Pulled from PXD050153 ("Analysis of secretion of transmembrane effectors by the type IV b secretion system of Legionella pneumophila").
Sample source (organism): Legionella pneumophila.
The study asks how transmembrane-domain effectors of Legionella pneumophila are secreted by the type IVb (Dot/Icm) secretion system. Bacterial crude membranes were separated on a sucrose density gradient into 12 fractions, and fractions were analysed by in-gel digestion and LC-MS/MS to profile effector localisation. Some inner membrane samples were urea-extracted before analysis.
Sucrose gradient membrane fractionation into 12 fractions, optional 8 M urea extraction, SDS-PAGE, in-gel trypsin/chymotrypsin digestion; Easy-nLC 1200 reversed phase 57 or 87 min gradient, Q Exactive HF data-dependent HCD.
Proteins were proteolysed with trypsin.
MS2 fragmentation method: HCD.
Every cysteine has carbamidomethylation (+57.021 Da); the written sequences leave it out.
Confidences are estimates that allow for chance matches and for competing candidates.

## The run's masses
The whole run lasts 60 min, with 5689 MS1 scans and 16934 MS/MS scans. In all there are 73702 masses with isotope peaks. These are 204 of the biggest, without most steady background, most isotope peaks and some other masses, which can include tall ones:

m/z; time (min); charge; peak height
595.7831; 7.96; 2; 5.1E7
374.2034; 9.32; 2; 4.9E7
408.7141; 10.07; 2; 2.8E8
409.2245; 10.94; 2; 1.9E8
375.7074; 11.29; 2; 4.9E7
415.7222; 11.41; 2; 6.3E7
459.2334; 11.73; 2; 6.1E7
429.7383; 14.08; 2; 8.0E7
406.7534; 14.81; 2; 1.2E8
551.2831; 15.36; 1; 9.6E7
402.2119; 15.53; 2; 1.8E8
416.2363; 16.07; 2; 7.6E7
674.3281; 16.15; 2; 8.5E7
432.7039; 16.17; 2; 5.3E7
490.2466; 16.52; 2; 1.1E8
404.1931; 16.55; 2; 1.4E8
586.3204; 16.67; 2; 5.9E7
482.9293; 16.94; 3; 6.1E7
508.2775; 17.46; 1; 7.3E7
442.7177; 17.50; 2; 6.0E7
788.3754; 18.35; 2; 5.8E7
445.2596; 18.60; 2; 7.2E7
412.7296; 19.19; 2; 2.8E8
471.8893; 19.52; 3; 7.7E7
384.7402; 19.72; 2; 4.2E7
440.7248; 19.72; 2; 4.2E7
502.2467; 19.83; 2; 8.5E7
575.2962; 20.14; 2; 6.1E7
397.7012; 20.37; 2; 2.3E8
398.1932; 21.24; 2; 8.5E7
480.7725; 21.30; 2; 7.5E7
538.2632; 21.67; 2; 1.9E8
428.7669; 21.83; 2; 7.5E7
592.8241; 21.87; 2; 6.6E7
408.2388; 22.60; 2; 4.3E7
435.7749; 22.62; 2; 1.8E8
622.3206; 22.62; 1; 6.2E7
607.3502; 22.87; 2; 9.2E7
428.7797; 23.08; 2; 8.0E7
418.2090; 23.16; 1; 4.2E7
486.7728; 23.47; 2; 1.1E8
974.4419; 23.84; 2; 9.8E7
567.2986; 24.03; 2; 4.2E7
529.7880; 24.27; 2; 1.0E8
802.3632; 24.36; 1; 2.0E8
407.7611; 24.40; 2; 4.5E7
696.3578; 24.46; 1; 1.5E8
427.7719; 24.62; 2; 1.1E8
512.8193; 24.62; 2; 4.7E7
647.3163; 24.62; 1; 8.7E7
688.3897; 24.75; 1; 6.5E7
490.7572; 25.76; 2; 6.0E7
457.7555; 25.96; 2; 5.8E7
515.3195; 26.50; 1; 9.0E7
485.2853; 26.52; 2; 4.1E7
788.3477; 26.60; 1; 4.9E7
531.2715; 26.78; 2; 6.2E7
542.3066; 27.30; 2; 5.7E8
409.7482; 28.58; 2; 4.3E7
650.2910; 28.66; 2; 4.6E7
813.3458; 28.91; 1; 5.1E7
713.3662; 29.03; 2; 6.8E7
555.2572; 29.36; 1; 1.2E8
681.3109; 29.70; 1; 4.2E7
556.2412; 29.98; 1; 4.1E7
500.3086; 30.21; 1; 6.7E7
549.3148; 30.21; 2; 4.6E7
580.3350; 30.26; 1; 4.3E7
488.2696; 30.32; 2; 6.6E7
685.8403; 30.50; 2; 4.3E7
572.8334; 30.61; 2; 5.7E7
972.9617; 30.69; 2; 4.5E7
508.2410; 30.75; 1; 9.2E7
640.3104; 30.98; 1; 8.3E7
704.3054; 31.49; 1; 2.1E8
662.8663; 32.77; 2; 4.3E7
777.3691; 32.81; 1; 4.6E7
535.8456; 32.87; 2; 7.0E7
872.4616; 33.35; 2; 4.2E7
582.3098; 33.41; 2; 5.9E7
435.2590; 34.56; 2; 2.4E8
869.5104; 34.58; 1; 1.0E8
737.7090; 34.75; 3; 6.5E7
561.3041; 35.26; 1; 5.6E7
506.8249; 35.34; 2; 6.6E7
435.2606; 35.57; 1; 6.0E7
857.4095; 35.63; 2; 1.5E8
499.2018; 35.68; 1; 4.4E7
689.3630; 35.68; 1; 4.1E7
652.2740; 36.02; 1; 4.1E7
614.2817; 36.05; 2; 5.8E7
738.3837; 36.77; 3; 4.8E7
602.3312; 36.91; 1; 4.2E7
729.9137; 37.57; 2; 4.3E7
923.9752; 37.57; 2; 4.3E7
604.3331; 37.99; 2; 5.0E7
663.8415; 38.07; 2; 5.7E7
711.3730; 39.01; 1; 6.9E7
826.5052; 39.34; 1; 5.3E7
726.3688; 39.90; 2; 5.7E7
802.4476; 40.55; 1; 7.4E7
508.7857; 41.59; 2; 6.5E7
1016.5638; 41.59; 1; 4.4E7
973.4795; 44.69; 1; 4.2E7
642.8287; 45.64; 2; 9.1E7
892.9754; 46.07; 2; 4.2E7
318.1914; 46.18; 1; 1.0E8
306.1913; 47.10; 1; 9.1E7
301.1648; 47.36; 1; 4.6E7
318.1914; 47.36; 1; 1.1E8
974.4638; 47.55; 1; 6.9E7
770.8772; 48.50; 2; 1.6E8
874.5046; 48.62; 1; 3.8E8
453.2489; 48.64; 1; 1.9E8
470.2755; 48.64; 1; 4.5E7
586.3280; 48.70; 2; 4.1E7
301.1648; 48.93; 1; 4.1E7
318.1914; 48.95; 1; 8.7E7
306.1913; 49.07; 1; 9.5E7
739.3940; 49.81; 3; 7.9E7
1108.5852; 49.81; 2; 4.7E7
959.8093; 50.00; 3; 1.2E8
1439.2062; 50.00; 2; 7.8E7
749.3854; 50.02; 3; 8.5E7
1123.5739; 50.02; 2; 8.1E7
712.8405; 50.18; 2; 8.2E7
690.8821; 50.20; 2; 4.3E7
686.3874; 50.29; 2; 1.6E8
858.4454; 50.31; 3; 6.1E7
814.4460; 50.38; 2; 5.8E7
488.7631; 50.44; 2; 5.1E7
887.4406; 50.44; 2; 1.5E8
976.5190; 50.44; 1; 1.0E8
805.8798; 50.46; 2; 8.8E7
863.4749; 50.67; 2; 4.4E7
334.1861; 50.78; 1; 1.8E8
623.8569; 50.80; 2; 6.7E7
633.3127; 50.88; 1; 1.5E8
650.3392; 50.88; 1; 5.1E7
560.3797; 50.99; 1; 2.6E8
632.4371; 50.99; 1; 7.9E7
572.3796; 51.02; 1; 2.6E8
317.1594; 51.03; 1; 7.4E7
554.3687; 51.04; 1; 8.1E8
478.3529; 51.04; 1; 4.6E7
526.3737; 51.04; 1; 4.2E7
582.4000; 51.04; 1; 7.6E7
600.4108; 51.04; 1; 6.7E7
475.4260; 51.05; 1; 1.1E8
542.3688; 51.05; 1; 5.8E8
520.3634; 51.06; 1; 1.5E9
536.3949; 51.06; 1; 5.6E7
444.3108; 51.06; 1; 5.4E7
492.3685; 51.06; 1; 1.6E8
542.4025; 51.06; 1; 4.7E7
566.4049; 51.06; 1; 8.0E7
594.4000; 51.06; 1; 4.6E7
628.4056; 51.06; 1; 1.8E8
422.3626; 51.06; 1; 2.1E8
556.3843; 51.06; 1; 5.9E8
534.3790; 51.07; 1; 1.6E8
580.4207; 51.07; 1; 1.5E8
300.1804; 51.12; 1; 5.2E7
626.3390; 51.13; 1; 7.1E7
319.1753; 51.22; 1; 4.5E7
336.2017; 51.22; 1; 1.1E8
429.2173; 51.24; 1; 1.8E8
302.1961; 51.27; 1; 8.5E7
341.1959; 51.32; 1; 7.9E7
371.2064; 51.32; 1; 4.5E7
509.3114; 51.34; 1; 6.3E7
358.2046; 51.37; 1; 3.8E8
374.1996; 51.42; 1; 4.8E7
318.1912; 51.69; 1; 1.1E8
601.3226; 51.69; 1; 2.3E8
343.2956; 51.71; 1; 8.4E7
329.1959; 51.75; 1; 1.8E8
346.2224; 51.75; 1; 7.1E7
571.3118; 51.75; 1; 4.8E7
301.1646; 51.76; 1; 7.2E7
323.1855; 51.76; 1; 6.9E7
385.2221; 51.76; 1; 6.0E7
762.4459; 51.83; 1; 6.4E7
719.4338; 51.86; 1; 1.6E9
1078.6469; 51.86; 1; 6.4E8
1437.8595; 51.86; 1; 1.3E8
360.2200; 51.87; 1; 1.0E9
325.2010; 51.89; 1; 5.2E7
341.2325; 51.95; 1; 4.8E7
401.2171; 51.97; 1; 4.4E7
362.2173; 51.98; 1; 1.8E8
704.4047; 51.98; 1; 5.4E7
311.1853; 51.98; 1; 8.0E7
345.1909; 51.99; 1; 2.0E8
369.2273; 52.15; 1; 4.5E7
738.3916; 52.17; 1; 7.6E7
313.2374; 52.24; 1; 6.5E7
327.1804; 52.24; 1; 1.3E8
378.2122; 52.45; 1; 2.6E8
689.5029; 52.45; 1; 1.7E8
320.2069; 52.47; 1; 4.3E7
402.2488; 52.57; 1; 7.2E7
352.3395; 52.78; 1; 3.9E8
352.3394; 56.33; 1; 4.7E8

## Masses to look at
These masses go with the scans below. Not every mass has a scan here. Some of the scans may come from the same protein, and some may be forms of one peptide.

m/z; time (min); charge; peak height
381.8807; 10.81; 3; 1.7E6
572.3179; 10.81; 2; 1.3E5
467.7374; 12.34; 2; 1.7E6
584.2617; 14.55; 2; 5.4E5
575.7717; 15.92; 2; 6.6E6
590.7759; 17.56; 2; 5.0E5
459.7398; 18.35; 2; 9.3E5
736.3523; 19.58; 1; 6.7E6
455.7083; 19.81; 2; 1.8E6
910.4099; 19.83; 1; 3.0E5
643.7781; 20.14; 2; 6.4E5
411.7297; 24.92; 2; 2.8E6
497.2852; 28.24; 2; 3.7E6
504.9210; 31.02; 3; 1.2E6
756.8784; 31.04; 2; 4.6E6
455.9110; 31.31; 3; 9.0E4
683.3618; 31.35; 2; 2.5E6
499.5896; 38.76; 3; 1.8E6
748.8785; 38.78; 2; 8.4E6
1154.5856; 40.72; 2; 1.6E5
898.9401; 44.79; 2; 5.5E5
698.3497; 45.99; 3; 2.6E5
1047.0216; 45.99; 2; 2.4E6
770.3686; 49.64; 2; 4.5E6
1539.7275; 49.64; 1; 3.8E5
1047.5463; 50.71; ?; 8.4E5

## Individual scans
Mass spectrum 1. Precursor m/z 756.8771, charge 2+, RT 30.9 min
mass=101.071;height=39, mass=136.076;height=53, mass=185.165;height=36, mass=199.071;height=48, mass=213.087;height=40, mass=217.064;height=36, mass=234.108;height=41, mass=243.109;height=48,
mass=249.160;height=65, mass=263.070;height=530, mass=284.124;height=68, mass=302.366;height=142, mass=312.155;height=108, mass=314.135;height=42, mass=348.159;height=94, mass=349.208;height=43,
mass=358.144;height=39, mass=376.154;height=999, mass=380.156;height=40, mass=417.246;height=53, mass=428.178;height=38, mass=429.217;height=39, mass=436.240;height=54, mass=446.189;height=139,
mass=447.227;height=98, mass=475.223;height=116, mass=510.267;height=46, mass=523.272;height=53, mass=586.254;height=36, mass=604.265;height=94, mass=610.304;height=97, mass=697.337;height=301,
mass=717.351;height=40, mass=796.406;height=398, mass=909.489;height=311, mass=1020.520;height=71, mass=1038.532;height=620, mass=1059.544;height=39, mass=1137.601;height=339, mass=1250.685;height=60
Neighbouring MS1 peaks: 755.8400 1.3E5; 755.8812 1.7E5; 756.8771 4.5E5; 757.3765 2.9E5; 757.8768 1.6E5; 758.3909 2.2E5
Candidates:
- M(+15.99)DLVEIVSSSSTTK (99%)
From: enoyl-CoA hydratase (JBJ86_02880, A0AAN5PHH2)
Annotated peaks:
- 199.07: b2-CH4SO
- 263.07: b2
- 312.16: b3-CH4SO
- 348.16: a3
- 349.21: y3
- 358.14: b3-H2O
- 376.15: b3
- 436.24: y4
- 447.23: a4
- 475.22: b4
- 523.27: y5
- 586.25: b5-H2O
- 604.27: b5
- 610.30: y6
- 697.34: y7
- 717.35: b6
- 796.41: y8
- 909.49: y9
- 1020.52: y10-H2O
- 1038.53: y10
- 1137.60: y11
- 1250.69: y12

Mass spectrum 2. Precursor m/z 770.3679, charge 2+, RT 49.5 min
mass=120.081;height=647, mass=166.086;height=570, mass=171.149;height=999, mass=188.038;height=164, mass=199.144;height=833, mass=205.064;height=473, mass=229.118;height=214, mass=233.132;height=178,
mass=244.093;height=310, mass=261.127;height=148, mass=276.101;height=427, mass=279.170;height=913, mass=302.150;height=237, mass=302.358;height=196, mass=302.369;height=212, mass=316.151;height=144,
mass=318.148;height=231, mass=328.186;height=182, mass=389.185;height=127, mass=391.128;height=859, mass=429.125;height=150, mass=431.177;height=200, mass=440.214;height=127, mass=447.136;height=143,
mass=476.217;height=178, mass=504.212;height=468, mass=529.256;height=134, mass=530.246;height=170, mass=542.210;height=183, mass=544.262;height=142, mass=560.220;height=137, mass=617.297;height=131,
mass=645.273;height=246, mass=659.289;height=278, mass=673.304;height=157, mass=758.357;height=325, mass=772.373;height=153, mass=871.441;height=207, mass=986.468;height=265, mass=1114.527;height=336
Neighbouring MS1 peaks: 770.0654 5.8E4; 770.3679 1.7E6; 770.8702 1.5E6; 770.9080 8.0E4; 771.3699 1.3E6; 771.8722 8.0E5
Candidates:
- VVEDSDLLDAGM(+15.99)IF (99%)
From: enoyl-CoA hydratase (JBJ86_02880, A0AAN5PHH2)
Annotated peaks:
- 120.08: F immonium
- 166.09: y1
- 171.15: a2
- 199.14: b2
- 205.06: int GM(+15.99)
- 229.12: int VE
- 233.13: int M(+15.99)I-CO
- 244.09: int DAG
- 261.13: int M(+15.99)I
- 276.10: int AGM(+15.99)
- 279.17: y2
- 316.15: int SDL
- 318.15: int GM(+15.99)I
- 328.19: b3
- 389.19: int AGM(+15.99)I
- 391.13: int DAGM(+15.99)
- 431.18: int VEDS
- 447.14: int EDSD
- 530.25: b5
- 645.27: b6
- 758.36: b7
- 871.44: b8
- 986.47: b9
- 1114.53: b11

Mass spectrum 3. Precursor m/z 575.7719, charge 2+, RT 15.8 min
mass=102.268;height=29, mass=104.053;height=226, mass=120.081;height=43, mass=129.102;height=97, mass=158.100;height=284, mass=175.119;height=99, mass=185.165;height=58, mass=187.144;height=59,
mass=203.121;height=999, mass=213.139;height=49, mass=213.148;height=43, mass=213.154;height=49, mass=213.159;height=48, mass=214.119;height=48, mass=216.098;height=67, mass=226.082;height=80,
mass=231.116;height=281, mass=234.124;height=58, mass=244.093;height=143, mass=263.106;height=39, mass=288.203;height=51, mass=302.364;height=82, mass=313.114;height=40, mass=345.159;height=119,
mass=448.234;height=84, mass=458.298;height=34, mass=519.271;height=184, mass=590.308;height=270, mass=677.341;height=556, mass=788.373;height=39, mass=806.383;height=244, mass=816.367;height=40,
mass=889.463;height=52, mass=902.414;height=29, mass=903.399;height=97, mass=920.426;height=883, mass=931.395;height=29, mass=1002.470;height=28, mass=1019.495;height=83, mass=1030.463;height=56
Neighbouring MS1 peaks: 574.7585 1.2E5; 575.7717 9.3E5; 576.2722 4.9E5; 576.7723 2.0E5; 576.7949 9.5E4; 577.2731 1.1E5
Candidates:
- MVNESAACIR (99%)
From: enoyl-CoA hydratase (JBJ86_02880, A0AAN5PHH2)
Annotated peaks:
- 104.05: M immonium
- 175.12: y1
- 203.12: a2
- 214.12: int VN
- 216.10: int NE-CO
- 226.08: int NE-H2O
- 231.12: b2
- 244.09: int NE
- 288.20: y2
- 345.16: b3
- 448.23: y3
- 519.27: y4
- 590.31: y5
- 677.34: y6
- 788.37: y7-H2O
- 806.38: y7
- 902.41: y8-H2O
- 903.40: y8-NH3
- 920.43: y8
- 1002.47: y9-NH3
- 1019.50: y9

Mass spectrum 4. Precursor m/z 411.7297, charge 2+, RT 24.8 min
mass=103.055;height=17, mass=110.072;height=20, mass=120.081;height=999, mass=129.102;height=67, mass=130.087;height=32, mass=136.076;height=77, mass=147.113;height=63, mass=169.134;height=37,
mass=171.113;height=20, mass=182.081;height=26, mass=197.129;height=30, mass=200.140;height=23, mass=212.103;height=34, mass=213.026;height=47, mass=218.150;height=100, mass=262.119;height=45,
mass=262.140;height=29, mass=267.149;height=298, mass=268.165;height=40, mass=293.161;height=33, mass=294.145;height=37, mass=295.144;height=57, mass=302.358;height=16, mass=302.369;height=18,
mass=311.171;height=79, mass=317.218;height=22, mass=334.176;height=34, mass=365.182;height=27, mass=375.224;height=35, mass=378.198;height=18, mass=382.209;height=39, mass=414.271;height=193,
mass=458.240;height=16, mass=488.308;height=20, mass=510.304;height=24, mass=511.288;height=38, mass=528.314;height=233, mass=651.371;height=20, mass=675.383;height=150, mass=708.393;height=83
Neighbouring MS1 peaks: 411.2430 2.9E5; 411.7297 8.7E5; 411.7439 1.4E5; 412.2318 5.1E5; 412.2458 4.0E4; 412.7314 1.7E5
Candidates:
- FFNPVAK (99%)
From: enoyl-CoA hydratase (JBJ86_02880, A0AAN5PHH2)
Annotated peaks:
- 120.08: F immonium
- 129.10: y1-H2O
- 130.09: y1-NH3
- 147.11: y1
- 169.13: int PV-CO
- 171.11: int VA
- 197.13: int PV
- 200.14: y2-H2O
- 212.10: int NP
- 218.15: y2
- 262.12: int FN
- 267.15: a2
- 268.17: int PVA
- 295.14: b2
- 311.17: int NPV
- 317.22: y3
- 382.21: int NPVA
- 414.27: y4
- 458.24: int FNPV
- 511.29: y5-NH3
- 528.31: y5
- 675.38: y6

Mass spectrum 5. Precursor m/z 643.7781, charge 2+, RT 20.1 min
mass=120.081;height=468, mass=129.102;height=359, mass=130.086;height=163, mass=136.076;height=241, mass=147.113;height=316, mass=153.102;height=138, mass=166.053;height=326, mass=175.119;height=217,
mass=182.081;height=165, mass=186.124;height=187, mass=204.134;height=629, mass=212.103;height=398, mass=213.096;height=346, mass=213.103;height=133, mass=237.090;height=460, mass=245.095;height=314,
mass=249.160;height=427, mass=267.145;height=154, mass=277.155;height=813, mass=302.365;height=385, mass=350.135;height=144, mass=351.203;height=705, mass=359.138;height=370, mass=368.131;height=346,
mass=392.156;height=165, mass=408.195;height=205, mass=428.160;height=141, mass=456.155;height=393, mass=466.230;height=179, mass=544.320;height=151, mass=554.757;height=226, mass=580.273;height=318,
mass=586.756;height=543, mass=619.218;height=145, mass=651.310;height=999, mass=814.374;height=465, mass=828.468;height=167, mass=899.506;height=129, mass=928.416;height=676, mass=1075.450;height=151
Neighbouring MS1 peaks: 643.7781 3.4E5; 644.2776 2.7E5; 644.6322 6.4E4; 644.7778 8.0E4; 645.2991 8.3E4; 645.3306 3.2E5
Candidates:
- GGPM(+15.99)NYANDFGK (99%)
From: enoyl-CoA hydratase (JBJ86_02880, A0AAN5PHH2)
Annotated peaks:
- 120.08: F immonium
- 129.10: y1-H2O
- 130.09: y1-NH3
- 136.08: Y immonium
- 147.11: y1
- 186.12: y2-H2O
- 204.13: y2
- 212.10: b3
- 245.10: int PM(+15.99)
- 351.20: y3
- 359.14: b4
- 456.16: b5-NH3
- 466.23: y4
- 554.76: y10-CH4SO^2+
- 580.27: y5
- 586.76: y10^2+
- 619.22: b6-NH3
- 651.31: y6
- 814.37: y7
- 928.42: y8
- 1075.45: y9

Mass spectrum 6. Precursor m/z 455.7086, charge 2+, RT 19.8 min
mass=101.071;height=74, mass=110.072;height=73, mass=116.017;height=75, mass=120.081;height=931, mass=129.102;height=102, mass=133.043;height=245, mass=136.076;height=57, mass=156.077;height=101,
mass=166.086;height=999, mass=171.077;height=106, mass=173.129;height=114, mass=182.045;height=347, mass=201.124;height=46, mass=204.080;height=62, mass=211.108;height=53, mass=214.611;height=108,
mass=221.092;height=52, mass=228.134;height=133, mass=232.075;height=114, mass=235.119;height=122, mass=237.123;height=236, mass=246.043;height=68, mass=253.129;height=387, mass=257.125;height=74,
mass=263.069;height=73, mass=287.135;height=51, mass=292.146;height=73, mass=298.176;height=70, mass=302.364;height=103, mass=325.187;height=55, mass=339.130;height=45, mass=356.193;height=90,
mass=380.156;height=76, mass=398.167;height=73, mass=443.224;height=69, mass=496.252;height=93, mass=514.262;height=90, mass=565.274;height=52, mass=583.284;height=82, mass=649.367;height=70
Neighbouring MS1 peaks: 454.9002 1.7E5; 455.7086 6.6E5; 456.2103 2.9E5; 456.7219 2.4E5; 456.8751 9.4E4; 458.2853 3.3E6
Candidates:
- VQQSACAF (99%)
From: enoyl-CoA hydratase (JBJ86_02880, A0AAN5PHH2)
Annotated peaks:
- 101.07: Q immonium
- 120.08: F immonium
- 133.04: C(cam) immonium
- 166.09: y1
- 204.08: int AC-CO
- 211.11: b2-NH3
- 228.13: b2
- 232.08: int AC
- 237.12: y2
- 257.13: int QQ
- 287.14: int QSA
- 356.19: b3
- 443.22: b4
- 496.25: b5-H2O
- 514.26: b5

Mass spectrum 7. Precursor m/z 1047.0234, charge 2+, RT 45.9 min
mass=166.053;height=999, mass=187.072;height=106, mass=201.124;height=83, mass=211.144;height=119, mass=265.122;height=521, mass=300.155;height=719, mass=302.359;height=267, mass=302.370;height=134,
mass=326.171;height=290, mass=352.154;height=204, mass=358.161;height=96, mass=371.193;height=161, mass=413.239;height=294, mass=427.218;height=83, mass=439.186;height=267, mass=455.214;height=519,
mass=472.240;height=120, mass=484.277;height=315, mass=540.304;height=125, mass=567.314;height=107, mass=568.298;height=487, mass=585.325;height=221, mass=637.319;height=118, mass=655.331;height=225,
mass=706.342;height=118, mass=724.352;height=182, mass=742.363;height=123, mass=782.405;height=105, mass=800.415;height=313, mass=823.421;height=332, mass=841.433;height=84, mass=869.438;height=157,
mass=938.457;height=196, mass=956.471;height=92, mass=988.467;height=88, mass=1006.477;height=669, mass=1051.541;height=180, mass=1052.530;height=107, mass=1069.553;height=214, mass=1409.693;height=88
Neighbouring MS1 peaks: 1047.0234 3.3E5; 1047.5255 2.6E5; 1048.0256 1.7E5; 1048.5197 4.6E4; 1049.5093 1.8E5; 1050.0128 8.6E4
Candidates:
- DAIIATNTSSIPLDEISSVM(+15.99) (99%)
From: enoyl-CoA hydratase (JBJ86_02880, A0AAN5PHH2)
Annotated peaks:
- 166.05: y1
- 187.07: b2
- 201.12: y2-CH4SO
- 211.14: int IP
- 265.12: y2
- 300.16: b3
- 326.17: int PLD
- 352.15: y3
- 358.16: int LDE
- 413.24: b4
- 439.19: y4
- 455.21: int PLDE
- 484.28: b5
- 567.31: b6-H2O
- 568.30: int PLDEI
- 585.33: b6
- 655.33: int PLDEIS
- 782.41: b8-H2O
- 800.42: b8
- 869.44: b9-H2O
- 956.47: b10-H2O
- 988.47: y9-H2O
- 1006.48: y9
- 1069.55: b11-H2O

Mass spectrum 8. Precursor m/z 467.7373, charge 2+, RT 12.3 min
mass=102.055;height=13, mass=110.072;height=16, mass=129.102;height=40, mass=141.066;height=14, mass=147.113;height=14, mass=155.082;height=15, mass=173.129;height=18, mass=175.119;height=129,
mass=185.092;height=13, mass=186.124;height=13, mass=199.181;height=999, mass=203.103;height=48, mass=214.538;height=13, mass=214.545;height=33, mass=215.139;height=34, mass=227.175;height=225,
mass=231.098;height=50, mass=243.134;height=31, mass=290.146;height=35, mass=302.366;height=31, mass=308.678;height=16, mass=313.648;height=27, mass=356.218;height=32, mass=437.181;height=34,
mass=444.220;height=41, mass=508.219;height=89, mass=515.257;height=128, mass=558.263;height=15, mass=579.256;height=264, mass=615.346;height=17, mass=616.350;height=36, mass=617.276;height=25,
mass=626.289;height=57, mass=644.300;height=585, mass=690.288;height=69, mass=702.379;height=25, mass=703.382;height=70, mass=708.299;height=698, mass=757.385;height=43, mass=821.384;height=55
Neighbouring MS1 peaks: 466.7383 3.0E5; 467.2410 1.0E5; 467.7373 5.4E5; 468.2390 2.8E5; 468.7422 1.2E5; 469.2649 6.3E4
Candidates:
- LIQ(+0.98)AAM(+15.99)DR (99%)
From: enoyl-CoA hydratase (JBJ86_02880, A0AAN5PHH2)
Annotated peaks:
- 175.12: y1
- 199.18: a2
- 215.14: int IQ(+0.98)-CO
- 227.18: b2
- 243.13: int IQ(+0.98)
- 290.15: y2
- 356.22: b3
- 437.18: y3
- 444.22: y4-CH4SO
- 508.22: y4
- 515.26: y5-CH4SO
- 579.26: y5
- 644.30: y6-CH4SO
- 690.29: y6-H2O
- 708.30: y6
- 757.39: y7-CH4SO
- 821.38: y7

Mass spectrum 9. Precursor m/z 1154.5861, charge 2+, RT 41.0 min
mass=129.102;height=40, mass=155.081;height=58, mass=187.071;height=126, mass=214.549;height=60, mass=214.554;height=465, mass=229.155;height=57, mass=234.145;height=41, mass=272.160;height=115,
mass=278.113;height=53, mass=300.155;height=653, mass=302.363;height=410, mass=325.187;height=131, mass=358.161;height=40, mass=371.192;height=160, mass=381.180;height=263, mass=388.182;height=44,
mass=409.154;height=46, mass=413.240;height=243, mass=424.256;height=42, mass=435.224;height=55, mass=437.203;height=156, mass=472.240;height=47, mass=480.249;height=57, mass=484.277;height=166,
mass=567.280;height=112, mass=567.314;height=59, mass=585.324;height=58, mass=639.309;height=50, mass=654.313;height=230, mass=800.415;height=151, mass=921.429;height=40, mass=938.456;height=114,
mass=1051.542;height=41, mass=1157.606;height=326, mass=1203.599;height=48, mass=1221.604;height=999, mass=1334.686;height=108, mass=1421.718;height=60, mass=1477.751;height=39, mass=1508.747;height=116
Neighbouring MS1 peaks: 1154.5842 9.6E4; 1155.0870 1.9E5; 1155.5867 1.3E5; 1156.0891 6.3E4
Against scan 7, the neutral mass is about 215.13 Da heavier. Recurring here: that scan's b2, b3, b4, b5, b6 and b8. Moved by the same mass: that scan's y1 to 381.18 (y3 here), y2 to 480.25 (y4 here), y3 to 567.28 (y5 here), y4 to 654.31 (y6 here), y9 to 1221.60 (y11 here).
Candidates:
- DAIIATNTSSIPLDEISSVM(+15.99)SK (99%)
From: enoyl-CoA hydratase (JBJ86_02880, A0AAN5PHH2)
Annotated peaks:
- 129.10: y1-H2O
- 187.07: b2
- 234.15: y2
- 272.16: a3
- 300.16: b3
- 358.16: int LDE
- 381.18: y3
- 388.18: int ATNT
- 413.24: b4
- 480.25: y4
- 484.28: b5
- 567.28: y5
- 567.31: b6-H2O
- 585.32: b6
- 654.31: y6
- 800.42: b8
- 1157.61: y11-CH4SO
- 1203.60: y11-H2O
- 1221.60: y11
- 1334.69: y12
- 1421.72: y13
- 1508.75: y14

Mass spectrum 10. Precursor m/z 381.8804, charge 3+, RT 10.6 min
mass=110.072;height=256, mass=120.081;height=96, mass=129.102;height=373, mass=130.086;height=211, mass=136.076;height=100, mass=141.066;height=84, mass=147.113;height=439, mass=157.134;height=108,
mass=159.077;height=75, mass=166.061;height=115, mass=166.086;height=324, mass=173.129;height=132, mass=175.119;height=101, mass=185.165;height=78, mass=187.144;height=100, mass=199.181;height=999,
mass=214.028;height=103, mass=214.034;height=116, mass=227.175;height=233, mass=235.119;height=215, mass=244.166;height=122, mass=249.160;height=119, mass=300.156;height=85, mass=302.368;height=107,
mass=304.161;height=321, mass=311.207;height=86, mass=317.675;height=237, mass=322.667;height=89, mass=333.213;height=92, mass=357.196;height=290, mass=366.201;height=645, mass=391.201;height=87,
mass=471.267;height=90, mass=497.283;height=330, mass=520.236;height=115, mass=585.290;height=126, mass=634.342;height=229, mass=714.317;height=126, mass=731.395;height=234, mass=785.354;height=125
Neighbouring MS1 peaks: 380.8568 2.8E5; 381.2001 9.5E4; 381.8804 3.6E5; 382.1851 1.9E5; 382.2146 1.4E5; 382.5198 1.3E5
Candidates:
- LIADPHGHGVK (99%)
From: enoyl-CoA hydratase (JBJ86_02880, A0AAN5PHH2)
Annotated peaks:
- 110.07: H immonium
- 129.10: y1-H2O
- 130.09: y1-NH3
- 147.11: y1
- 199.18: a2
- 227.18: b2
- 235.12: int PH
- 300.16: int IAD
- 317.68: y6^2+
- 366.20: y7^2+
- 497.28: y5
- 585.29: int PHGHGV
- 634.34: y6
- 731.40: y7

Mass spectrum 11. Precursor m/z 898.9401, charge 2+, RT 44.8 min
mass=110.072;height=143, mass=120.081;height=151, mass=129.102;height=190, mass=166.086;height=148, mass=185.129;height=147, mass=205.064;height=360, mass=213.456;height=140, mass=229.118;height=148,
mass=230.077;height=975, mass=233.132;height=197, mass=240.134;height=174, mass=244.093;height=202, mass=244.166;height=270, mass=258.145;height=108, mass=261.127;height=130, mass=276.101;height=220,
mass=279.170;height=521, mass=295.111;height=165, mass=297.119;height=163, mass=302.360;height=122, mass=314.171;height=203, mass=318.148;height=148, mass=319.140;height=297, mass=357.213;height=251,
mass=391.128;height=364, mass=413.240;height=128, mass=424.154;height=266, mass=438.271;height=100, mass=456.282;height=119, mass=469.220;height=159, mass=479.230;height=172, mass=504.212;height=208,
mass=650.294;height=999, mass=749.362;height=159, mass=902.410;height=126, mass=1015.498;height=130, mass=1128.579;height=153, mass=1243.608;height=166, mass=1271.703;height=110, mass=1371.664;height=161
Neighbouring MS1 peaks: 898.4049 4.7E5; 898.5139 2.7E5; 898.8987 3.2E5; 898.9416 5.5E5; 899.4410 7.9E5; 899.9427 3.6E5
Relative to scan 2, this peptide measures about 257.14 Da heavier. Recurring here: that scan's y1 and y2. Shifted by that mass: that scan's b2 to 456.28 (b4 here), b6 to 902.41 (b8 here), b7 to 1015.50 (b9 here), b8 to 1128.58 (b10 here), b9 to 1243.61 (b11 here).
Candidates:
- EKVVEDSDLLDAGM(+15.99)IF (99%)
From: enoyl-CoA hydratase (JBJ86_02880, A0AAN5PHH2)
Annotated peaks:
- 120.08: F immonium
- 166.09: y1
- 240.13: b2-H2O
- 244.09: int DAG
- 258.15: b2
- 276.10: int AGM(+15.99)
- 279.17: y2
- 318.15: int GM(+15.99)I
- 357.21: b3
- 391.13: int DAGM(+15.99)
- 413.24: int LLDA
- 438.27: b4-H2O
- 456.28: b4
- 902.41: b8
- 1015.50: b9
- 1128.58: b10
- 1243.61: b11
- 1371.66: b13

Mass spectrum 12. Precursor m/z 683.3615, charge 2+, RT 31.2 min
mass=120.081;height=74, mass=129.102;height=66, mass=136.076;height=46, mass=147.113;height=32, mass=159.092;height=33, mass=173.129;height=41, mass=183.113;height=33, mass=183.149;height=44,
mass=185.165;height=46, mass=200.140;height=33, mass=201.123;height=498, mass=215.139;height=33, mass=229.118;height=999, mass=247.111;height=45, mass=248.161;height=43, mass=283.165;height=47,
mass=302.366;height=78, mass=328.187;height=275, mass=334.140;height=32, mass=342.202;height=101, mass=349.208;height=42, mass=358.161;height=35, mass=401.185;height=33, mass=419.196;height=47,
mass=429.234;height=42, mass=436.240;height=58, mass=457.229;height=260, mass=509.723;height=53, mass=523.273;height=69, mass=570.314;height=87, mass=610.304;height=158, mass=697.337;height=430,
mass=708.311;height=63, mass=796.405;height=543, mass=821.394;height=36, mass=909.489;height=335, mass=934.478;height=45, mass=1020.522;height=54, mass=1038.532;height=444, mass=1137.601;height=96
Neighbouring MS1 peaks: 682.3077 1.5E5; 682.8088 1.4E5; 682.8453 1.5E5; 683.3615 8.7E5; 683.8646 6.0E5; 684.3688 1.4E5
Relative to scan 1, the neutral mass is about 147.03 Da lighter. Shared peaks include that scan's y4, y5, y6, y7, y8, y9, y10 and y11. Moved by the same mass: that scan's b3 to 229.12 (b2 here), b4 to 328.19 (b3 here), b5 to 457.23 (b4 here), b6 to 570.31 (b5 here).
Candidates:
- DLVEIVSSSSTTK (99%)
From: enoyl-CoA hydratase (JBJ86_02880, A0AAN5PHH2)
Annotated peaks:
- 129.10: y1-H2O
- 147.11: y1
- 201.12: a2
- 229.12: b2
- 248.16: y2
- 328.19: b3
- 342.20: int LVE
- 349.21: y3
- 429.23: a4
- 436.24: y4
- 457.23: b4
- 523.27: y5
- 570.31: b5
- 610.30: y6
- 697.34: y7
- 796.41: y8
- 909.49: y9
- 1020.52: y10-H2O
- 1038.53: y10
- 1137.60: y11

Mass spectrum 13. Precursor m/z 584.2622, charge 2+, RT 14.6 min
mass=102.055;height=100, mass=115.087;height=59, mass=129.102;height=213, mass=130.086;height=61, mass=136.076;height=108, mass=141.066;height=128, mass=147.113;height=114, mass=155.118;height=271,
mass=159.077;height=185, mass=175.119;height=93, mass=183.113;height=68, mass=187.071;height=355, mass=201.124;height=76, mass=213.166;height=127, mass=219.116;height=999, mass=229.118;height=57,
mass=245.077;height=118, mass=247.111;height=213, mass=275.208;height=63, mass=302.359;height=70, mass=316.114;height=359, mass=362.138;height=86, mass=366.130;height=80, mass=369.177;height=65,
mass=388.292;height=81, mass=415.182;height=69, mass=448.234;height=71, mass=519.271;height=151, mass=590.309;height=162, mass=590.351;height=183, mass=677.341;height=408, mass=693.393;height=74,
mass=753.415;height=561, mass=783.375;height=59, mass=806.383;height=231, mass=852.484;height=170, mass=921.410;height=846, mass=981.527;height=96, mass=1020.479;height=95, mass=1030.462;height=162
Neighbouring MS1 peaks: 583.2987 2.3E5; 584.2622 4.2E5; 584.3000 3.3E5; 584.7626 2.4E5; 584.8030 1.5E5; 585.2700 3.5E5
Relative to scan 3, this peptide measures about 16.98 Da heavier. The peaks in common include scan 3's y1, y3, y4, y5, y6 and y7. Moved by the same mass: that scan's b3 to 362.14.
Candidates:
- M(+15.99)VN(+0.98)ESAACIR (99%)
From: enoyl-CoA hydratase (JBJ86_02880, A0AAN5PHH2)
Annotated peaks:
- 102.06: E immonium
- 141.07: int SA-H2O
- 159.08: int SA
- 175.12: y1
- 183.11: b2-CH4SO
- 219.12: a2
- 245.08: int N(+0.98)E
- 247.11: b2
- 362.14: b3
- 448.23: y3
- 519.27: y4
- 590.31: y5
- 677.34: y6
- 806.38: y7
- 921.41: y8
- 1020.48: y9

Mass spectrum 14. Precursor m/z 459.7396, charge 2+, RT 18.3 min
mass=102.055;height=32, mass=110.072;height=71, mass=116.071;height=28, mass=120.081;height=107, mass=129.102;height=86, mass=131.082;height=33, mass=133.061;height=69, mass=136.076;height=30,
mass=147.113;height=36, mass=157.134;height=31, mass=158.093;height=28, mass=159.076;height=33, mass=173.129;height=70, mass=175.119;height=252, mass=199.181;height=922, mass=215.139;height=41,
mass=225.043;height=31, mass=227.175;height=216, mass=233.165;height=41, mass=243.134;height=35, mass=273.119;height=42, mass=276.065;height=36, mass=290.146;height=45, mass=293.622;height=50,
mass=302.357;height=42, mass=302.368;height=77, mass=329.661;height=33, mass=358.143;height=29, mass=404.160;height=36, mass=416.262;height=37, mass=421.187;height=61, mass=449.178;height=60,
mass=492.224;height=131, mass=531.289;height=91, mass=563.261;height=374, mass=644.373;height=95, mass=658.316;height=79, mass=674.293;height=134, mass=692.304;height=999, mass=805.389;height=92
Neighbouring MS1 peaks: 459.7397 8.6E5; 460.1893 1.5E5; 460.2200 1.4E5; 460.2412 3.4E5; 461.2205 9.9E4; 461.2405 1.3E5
Relative to scan 8, the neutral mass is about 16.00 Da lighter. The peaks in common include scan 8's b2, y1 and y2. Shifted by that mass: that scan's y3 to 421.19, y4 to 492.22, y5 to 563.26, y6 to 692.30, y7 to 805.39.
Candidates:
- LIQ(+0.98)AAMDR (99%)
From: enoyl-CoA hydratase (JBJ86_02880, A0AAN5PHH2)
Annotated peaks:
- 158.09: y1-NH3
- 175.12: y1
- 199.18: a2
- 215.14: int IQ(+0.98)-CO
- 227.18: b2
- 243.13: int IQ(+0.98)
- 273.12: y2-NH3
- 290.15: y2
- 404.16: y3-NH3
- 421.19: y3
- 492.22: y4
- 563.26: y5
- 674.29: y6-H2O
- 692.30: y6
- 805.39: y7

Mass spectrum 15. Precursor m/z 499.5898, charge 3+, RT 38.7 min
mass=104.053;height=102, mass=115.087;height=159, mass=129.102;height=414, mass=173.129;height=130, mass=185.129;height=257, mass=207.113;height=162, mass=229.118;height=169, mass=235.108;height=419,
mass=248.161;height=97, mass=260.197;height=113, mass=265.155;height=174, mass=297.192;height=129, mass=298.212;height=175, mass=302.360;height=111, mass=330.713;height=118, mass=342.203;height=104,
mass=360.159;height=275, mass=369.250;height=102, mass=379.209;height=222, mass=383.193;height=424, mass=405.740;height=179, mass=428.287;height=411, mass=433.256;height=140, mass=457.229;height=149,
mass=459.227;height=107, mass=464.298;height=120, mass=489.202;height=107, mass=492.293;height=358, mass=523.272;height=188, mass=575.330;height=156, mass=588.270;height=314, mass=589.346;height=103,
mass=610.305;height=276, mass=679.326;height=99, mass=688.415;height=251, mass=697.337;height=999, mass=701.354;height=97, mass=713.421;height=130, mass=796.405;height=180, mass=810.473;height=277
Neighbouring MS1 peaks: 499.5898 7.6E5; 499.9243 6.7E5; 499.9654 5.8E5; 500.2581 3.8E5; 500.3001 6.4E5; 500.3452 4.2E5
Compared with scan 1, this peptide measures about 15.99 Da lighter. Shared peaks include that scan's y5, y6, y7 and y8. Moved by the same mass: that scan's b3 to 360.16, b4 to 459.23, b5 to 588.27, b6 to 701.35.
Candidates:
- MDLVEIVSSSSTTK (99%)
From: enoyl-CoA hydratase (JBJ86_02880, A0AAN5PHH2)
Annotated peaks:
- 104.05: M immonium
- 129.10: y1-H2O
- 248.16: y2
- 342.20: int LVE
- 360.16: b3
- 457.23: int DLVE
- 459.23: b4
- 523.27: y5
- 588.27: b5
- 610.31: y6
- 679.33: y7-H2O
- 697.34: y7
- 701.35: b6
- 796.41: y8

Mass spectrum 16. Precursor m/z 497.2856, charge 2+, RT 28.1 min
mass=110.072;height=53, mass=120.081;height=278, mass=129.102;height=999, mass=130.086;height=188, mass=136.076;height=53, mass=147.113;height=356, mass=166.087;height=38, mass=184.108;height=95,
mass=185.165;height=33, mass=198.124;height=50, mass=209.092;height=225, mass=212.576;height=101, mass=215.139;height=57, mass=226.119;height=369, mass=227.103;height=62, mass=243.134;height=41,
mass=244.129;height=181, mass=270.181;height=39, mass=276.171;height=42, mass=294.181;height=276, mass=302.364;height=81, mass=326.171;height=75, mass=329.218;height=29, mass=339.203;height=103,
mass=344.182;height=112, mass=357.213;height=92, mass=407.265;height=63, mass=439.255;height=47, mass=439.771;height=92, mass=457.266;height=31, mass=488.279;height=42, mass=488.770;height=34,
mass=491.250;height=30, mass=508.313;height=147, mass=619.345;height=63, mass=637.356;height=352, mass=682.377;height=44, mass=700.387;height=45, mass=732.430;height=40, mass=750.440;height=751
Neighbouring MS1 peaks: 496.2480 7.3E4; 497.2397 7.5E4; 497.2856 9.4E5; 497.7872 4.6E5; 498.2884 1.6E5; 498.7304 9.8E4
Candidates:
- DKLETLFK (99%)
From: enoyl-CoA hydratase (JBJ86_02880, A0AAN5PHH2)
Annotated peaks:
- 120.08: F immonium
- 129.10: y1-H2O
- 130.09: y1-NH3
- 147.11: y1
- 215.14: int TL
- 226.12: b2-H2O
- 227.10: b2-NH3
- 243.13: int LE
- 244.13: b2
- 276.17: y2-H2O
- 294.18: y2
- 326.17: int LET-H2O
- 329.22: a3
- 339.20: b3-H2O
- 344.18: int LET
- 357.21: b3
- 407.27: y3
- 439.77: y7^2+
- 457.27: int LETL
- 488.28: precursor-H2O^2+
- 488.77: precursor-NH3^2+
- 491.25: int ETLF
- 508.31: y4
- 619.35: y5-H2O
- 637.36: y5
- 682.38: b6-H2O
- 700.39: b6
- 732.43: y6-H2O
- 750.44: y6

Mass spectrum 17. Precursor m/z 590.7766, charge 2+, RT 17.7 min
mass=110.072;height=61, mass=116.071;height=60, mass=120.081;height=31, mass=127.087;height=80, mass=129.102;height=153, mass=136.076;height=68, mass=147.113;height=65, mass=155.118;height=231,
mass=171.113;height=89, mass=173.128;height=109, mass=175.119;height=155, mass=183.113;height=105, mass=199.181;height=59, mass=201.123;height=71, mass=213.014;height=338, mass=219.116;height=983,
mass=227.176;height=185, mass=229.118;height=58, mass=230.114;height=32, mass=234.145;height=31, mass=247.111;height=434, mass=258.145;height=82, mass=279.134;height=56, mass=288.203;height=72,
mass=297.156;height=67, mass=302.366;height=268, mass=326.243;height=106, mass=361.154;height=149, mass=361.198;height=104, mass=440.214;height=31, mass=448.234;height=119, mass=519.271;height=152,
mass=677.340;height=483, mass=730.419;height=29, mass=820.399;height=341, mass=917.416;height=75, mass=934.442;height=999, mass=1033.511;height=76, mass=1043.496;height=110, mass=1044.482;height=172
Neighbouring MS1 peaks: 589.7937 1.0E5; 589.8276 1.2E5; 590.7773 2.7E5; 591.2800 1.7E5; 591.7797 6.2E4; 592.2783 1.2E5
Against scan 13, the neutral mass is about 13.03 Da heavier. The peaks in common include scan 13's b2, y1, y3, y4 and y6. Shifted by that mass: scan 13's y8 to 934.44, y9 to 1033.51.
Candidates:
- M(+15.99)VNE(+14.02)SAACIR (90%)
From: enoyl-CoA hydratase (JBJ86_02880, A0AAN5PHH2)
Annotated peaks:
- 175.12: y1
- 183.11: b2-CH4SO
- 219.12: a2
- 230.11: int SAA
- 247.11: b2
- 288.20: y2
- 297.16: b3-CH4SO
- 361.15: b3
- 440.21: b4-CH4SO
- 448.23: y3
- 519.27: y4
- 677.34: y6
- 820.40: y7
- 917.42: y8-NH3
- 934.44: y8
- 1033.51: y9

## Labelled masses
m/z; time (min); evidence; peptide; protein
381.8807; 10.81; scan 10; LIADPHGHGVK; enoyl-CoA hydratase (A0AAN5PHH2)
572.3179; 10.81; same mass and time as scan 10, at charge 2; LIADPHGHGVK; enoyl-CoA hydratase (A0AAN5PHH2)
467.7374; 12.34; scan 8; LIQ(+0.98)AAM(+15.99)DR; enoyl-CoA hydratase (A0AAN5PHH2)
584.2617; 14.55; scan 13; M(+15.99)VN(+0.98)ESAACIR; enoyl-CoA hydratase (A0AAN5PHH2)
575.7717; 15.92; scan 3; MVNESAACIR; enoyl-CoA hydratase (A0AAN5PHH2)
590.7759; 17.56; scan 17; M(+15.99)VNE(+14.02)SAACIR; enoyl-CoA hydratase (A0AAN5PHH2)
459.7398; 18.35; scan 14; LIQ(+0.98)AAMDR; enoyl-CoA hydratase (A0AAN5PHH2)
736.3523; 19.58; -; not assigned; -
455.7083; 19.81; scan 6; VQQSACAF; enoyl-CoA hydratase (A0AAN5PHH2)
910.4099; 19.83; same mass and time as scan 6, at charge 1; VQQSACAF; enoyl-CoA hydratase (A0AAN5PHH2)
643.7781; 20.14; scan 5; GGPM(+15.99)NYANDFGK; enoyl-CoA hydratase (A0AAN5PHH2)
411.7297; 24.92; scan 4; FFNPVAK; enoyl-CoA hydratase (A0AAN5PHH2)
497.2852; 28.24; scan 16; DKLETLFK; enoyl-CoA hydratase (A0AAN5PHH2)
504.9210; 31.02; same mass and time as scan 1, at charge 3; M(+15.99)DLVEIVSSSSTTK; enoyl-CoA hydratase (A0AAN5PHH2)
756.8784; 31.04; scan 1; M(+15.99)DLVEIVSSSSTTK; enoyl-CoA hydratase (A0AAN5PHH2)
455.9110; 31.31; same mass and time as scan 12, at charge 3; DLVEIVSSSSTTK; enoyl-CoA hydratase (A0AAN5PHH2)
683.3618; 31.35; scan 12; DLVEIVSSSSTTK; enoyl-CoA hydratase (A0AAN5PHH2)
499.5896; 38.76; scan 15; MDLVEIVSSSSTTK; enoyl-CoA hydratase (A0AAN5PHH2)
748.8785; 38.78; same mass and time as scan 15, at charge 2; MDLVEIVSSSSTTK; enoyl-CoA hydratase (A0AAN5PHH2)
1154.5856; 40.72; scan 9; DAIIATNTSSIPLDEISSVM(+15.99)SK; enoyl-CoA hydratase (A0AAN5PHH2)
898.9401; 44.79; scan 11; EKVVEDSDLLDAGM(+15.99)IF; enoyl-CoA hydratase (A0AAN5PHH2)
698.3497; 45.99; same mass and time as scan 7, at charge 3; DAIIATNTSSIPLDEISSVM(+15.99); enoyl-CoA hydratase (A0AAN5PHH2)
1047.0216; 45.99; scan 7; DAIIATNTSSIPLDEISSVM(+15.99); enoyl-CoA hydratase (A0AAN5PHH2)
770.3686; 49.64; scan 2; VVEDSDLLDAGM(+15.99)IF; enoyl-CoA hydratase (A0AAN5PHH2)
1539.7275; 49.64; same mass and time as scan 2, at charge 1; VVEDSDLLDAGM(+15.99)IF; enoyl-CoA hydratase (A0AAN5PHH2)
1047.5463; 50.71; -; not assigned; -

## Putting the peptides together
- Scans 1, 2, 3, 4, 5, 6, 7, 8, 9, 10, 11, 12, 13, 14, 15, 16 and 17: 13 peptides of enoyl-CoA hydratase (JBJ86_02880, A0AAN5PHH2). These scans cover residues 363-381, 411-432, 441-461, 463-470, 603-628 and 637-656 of its 672 residues.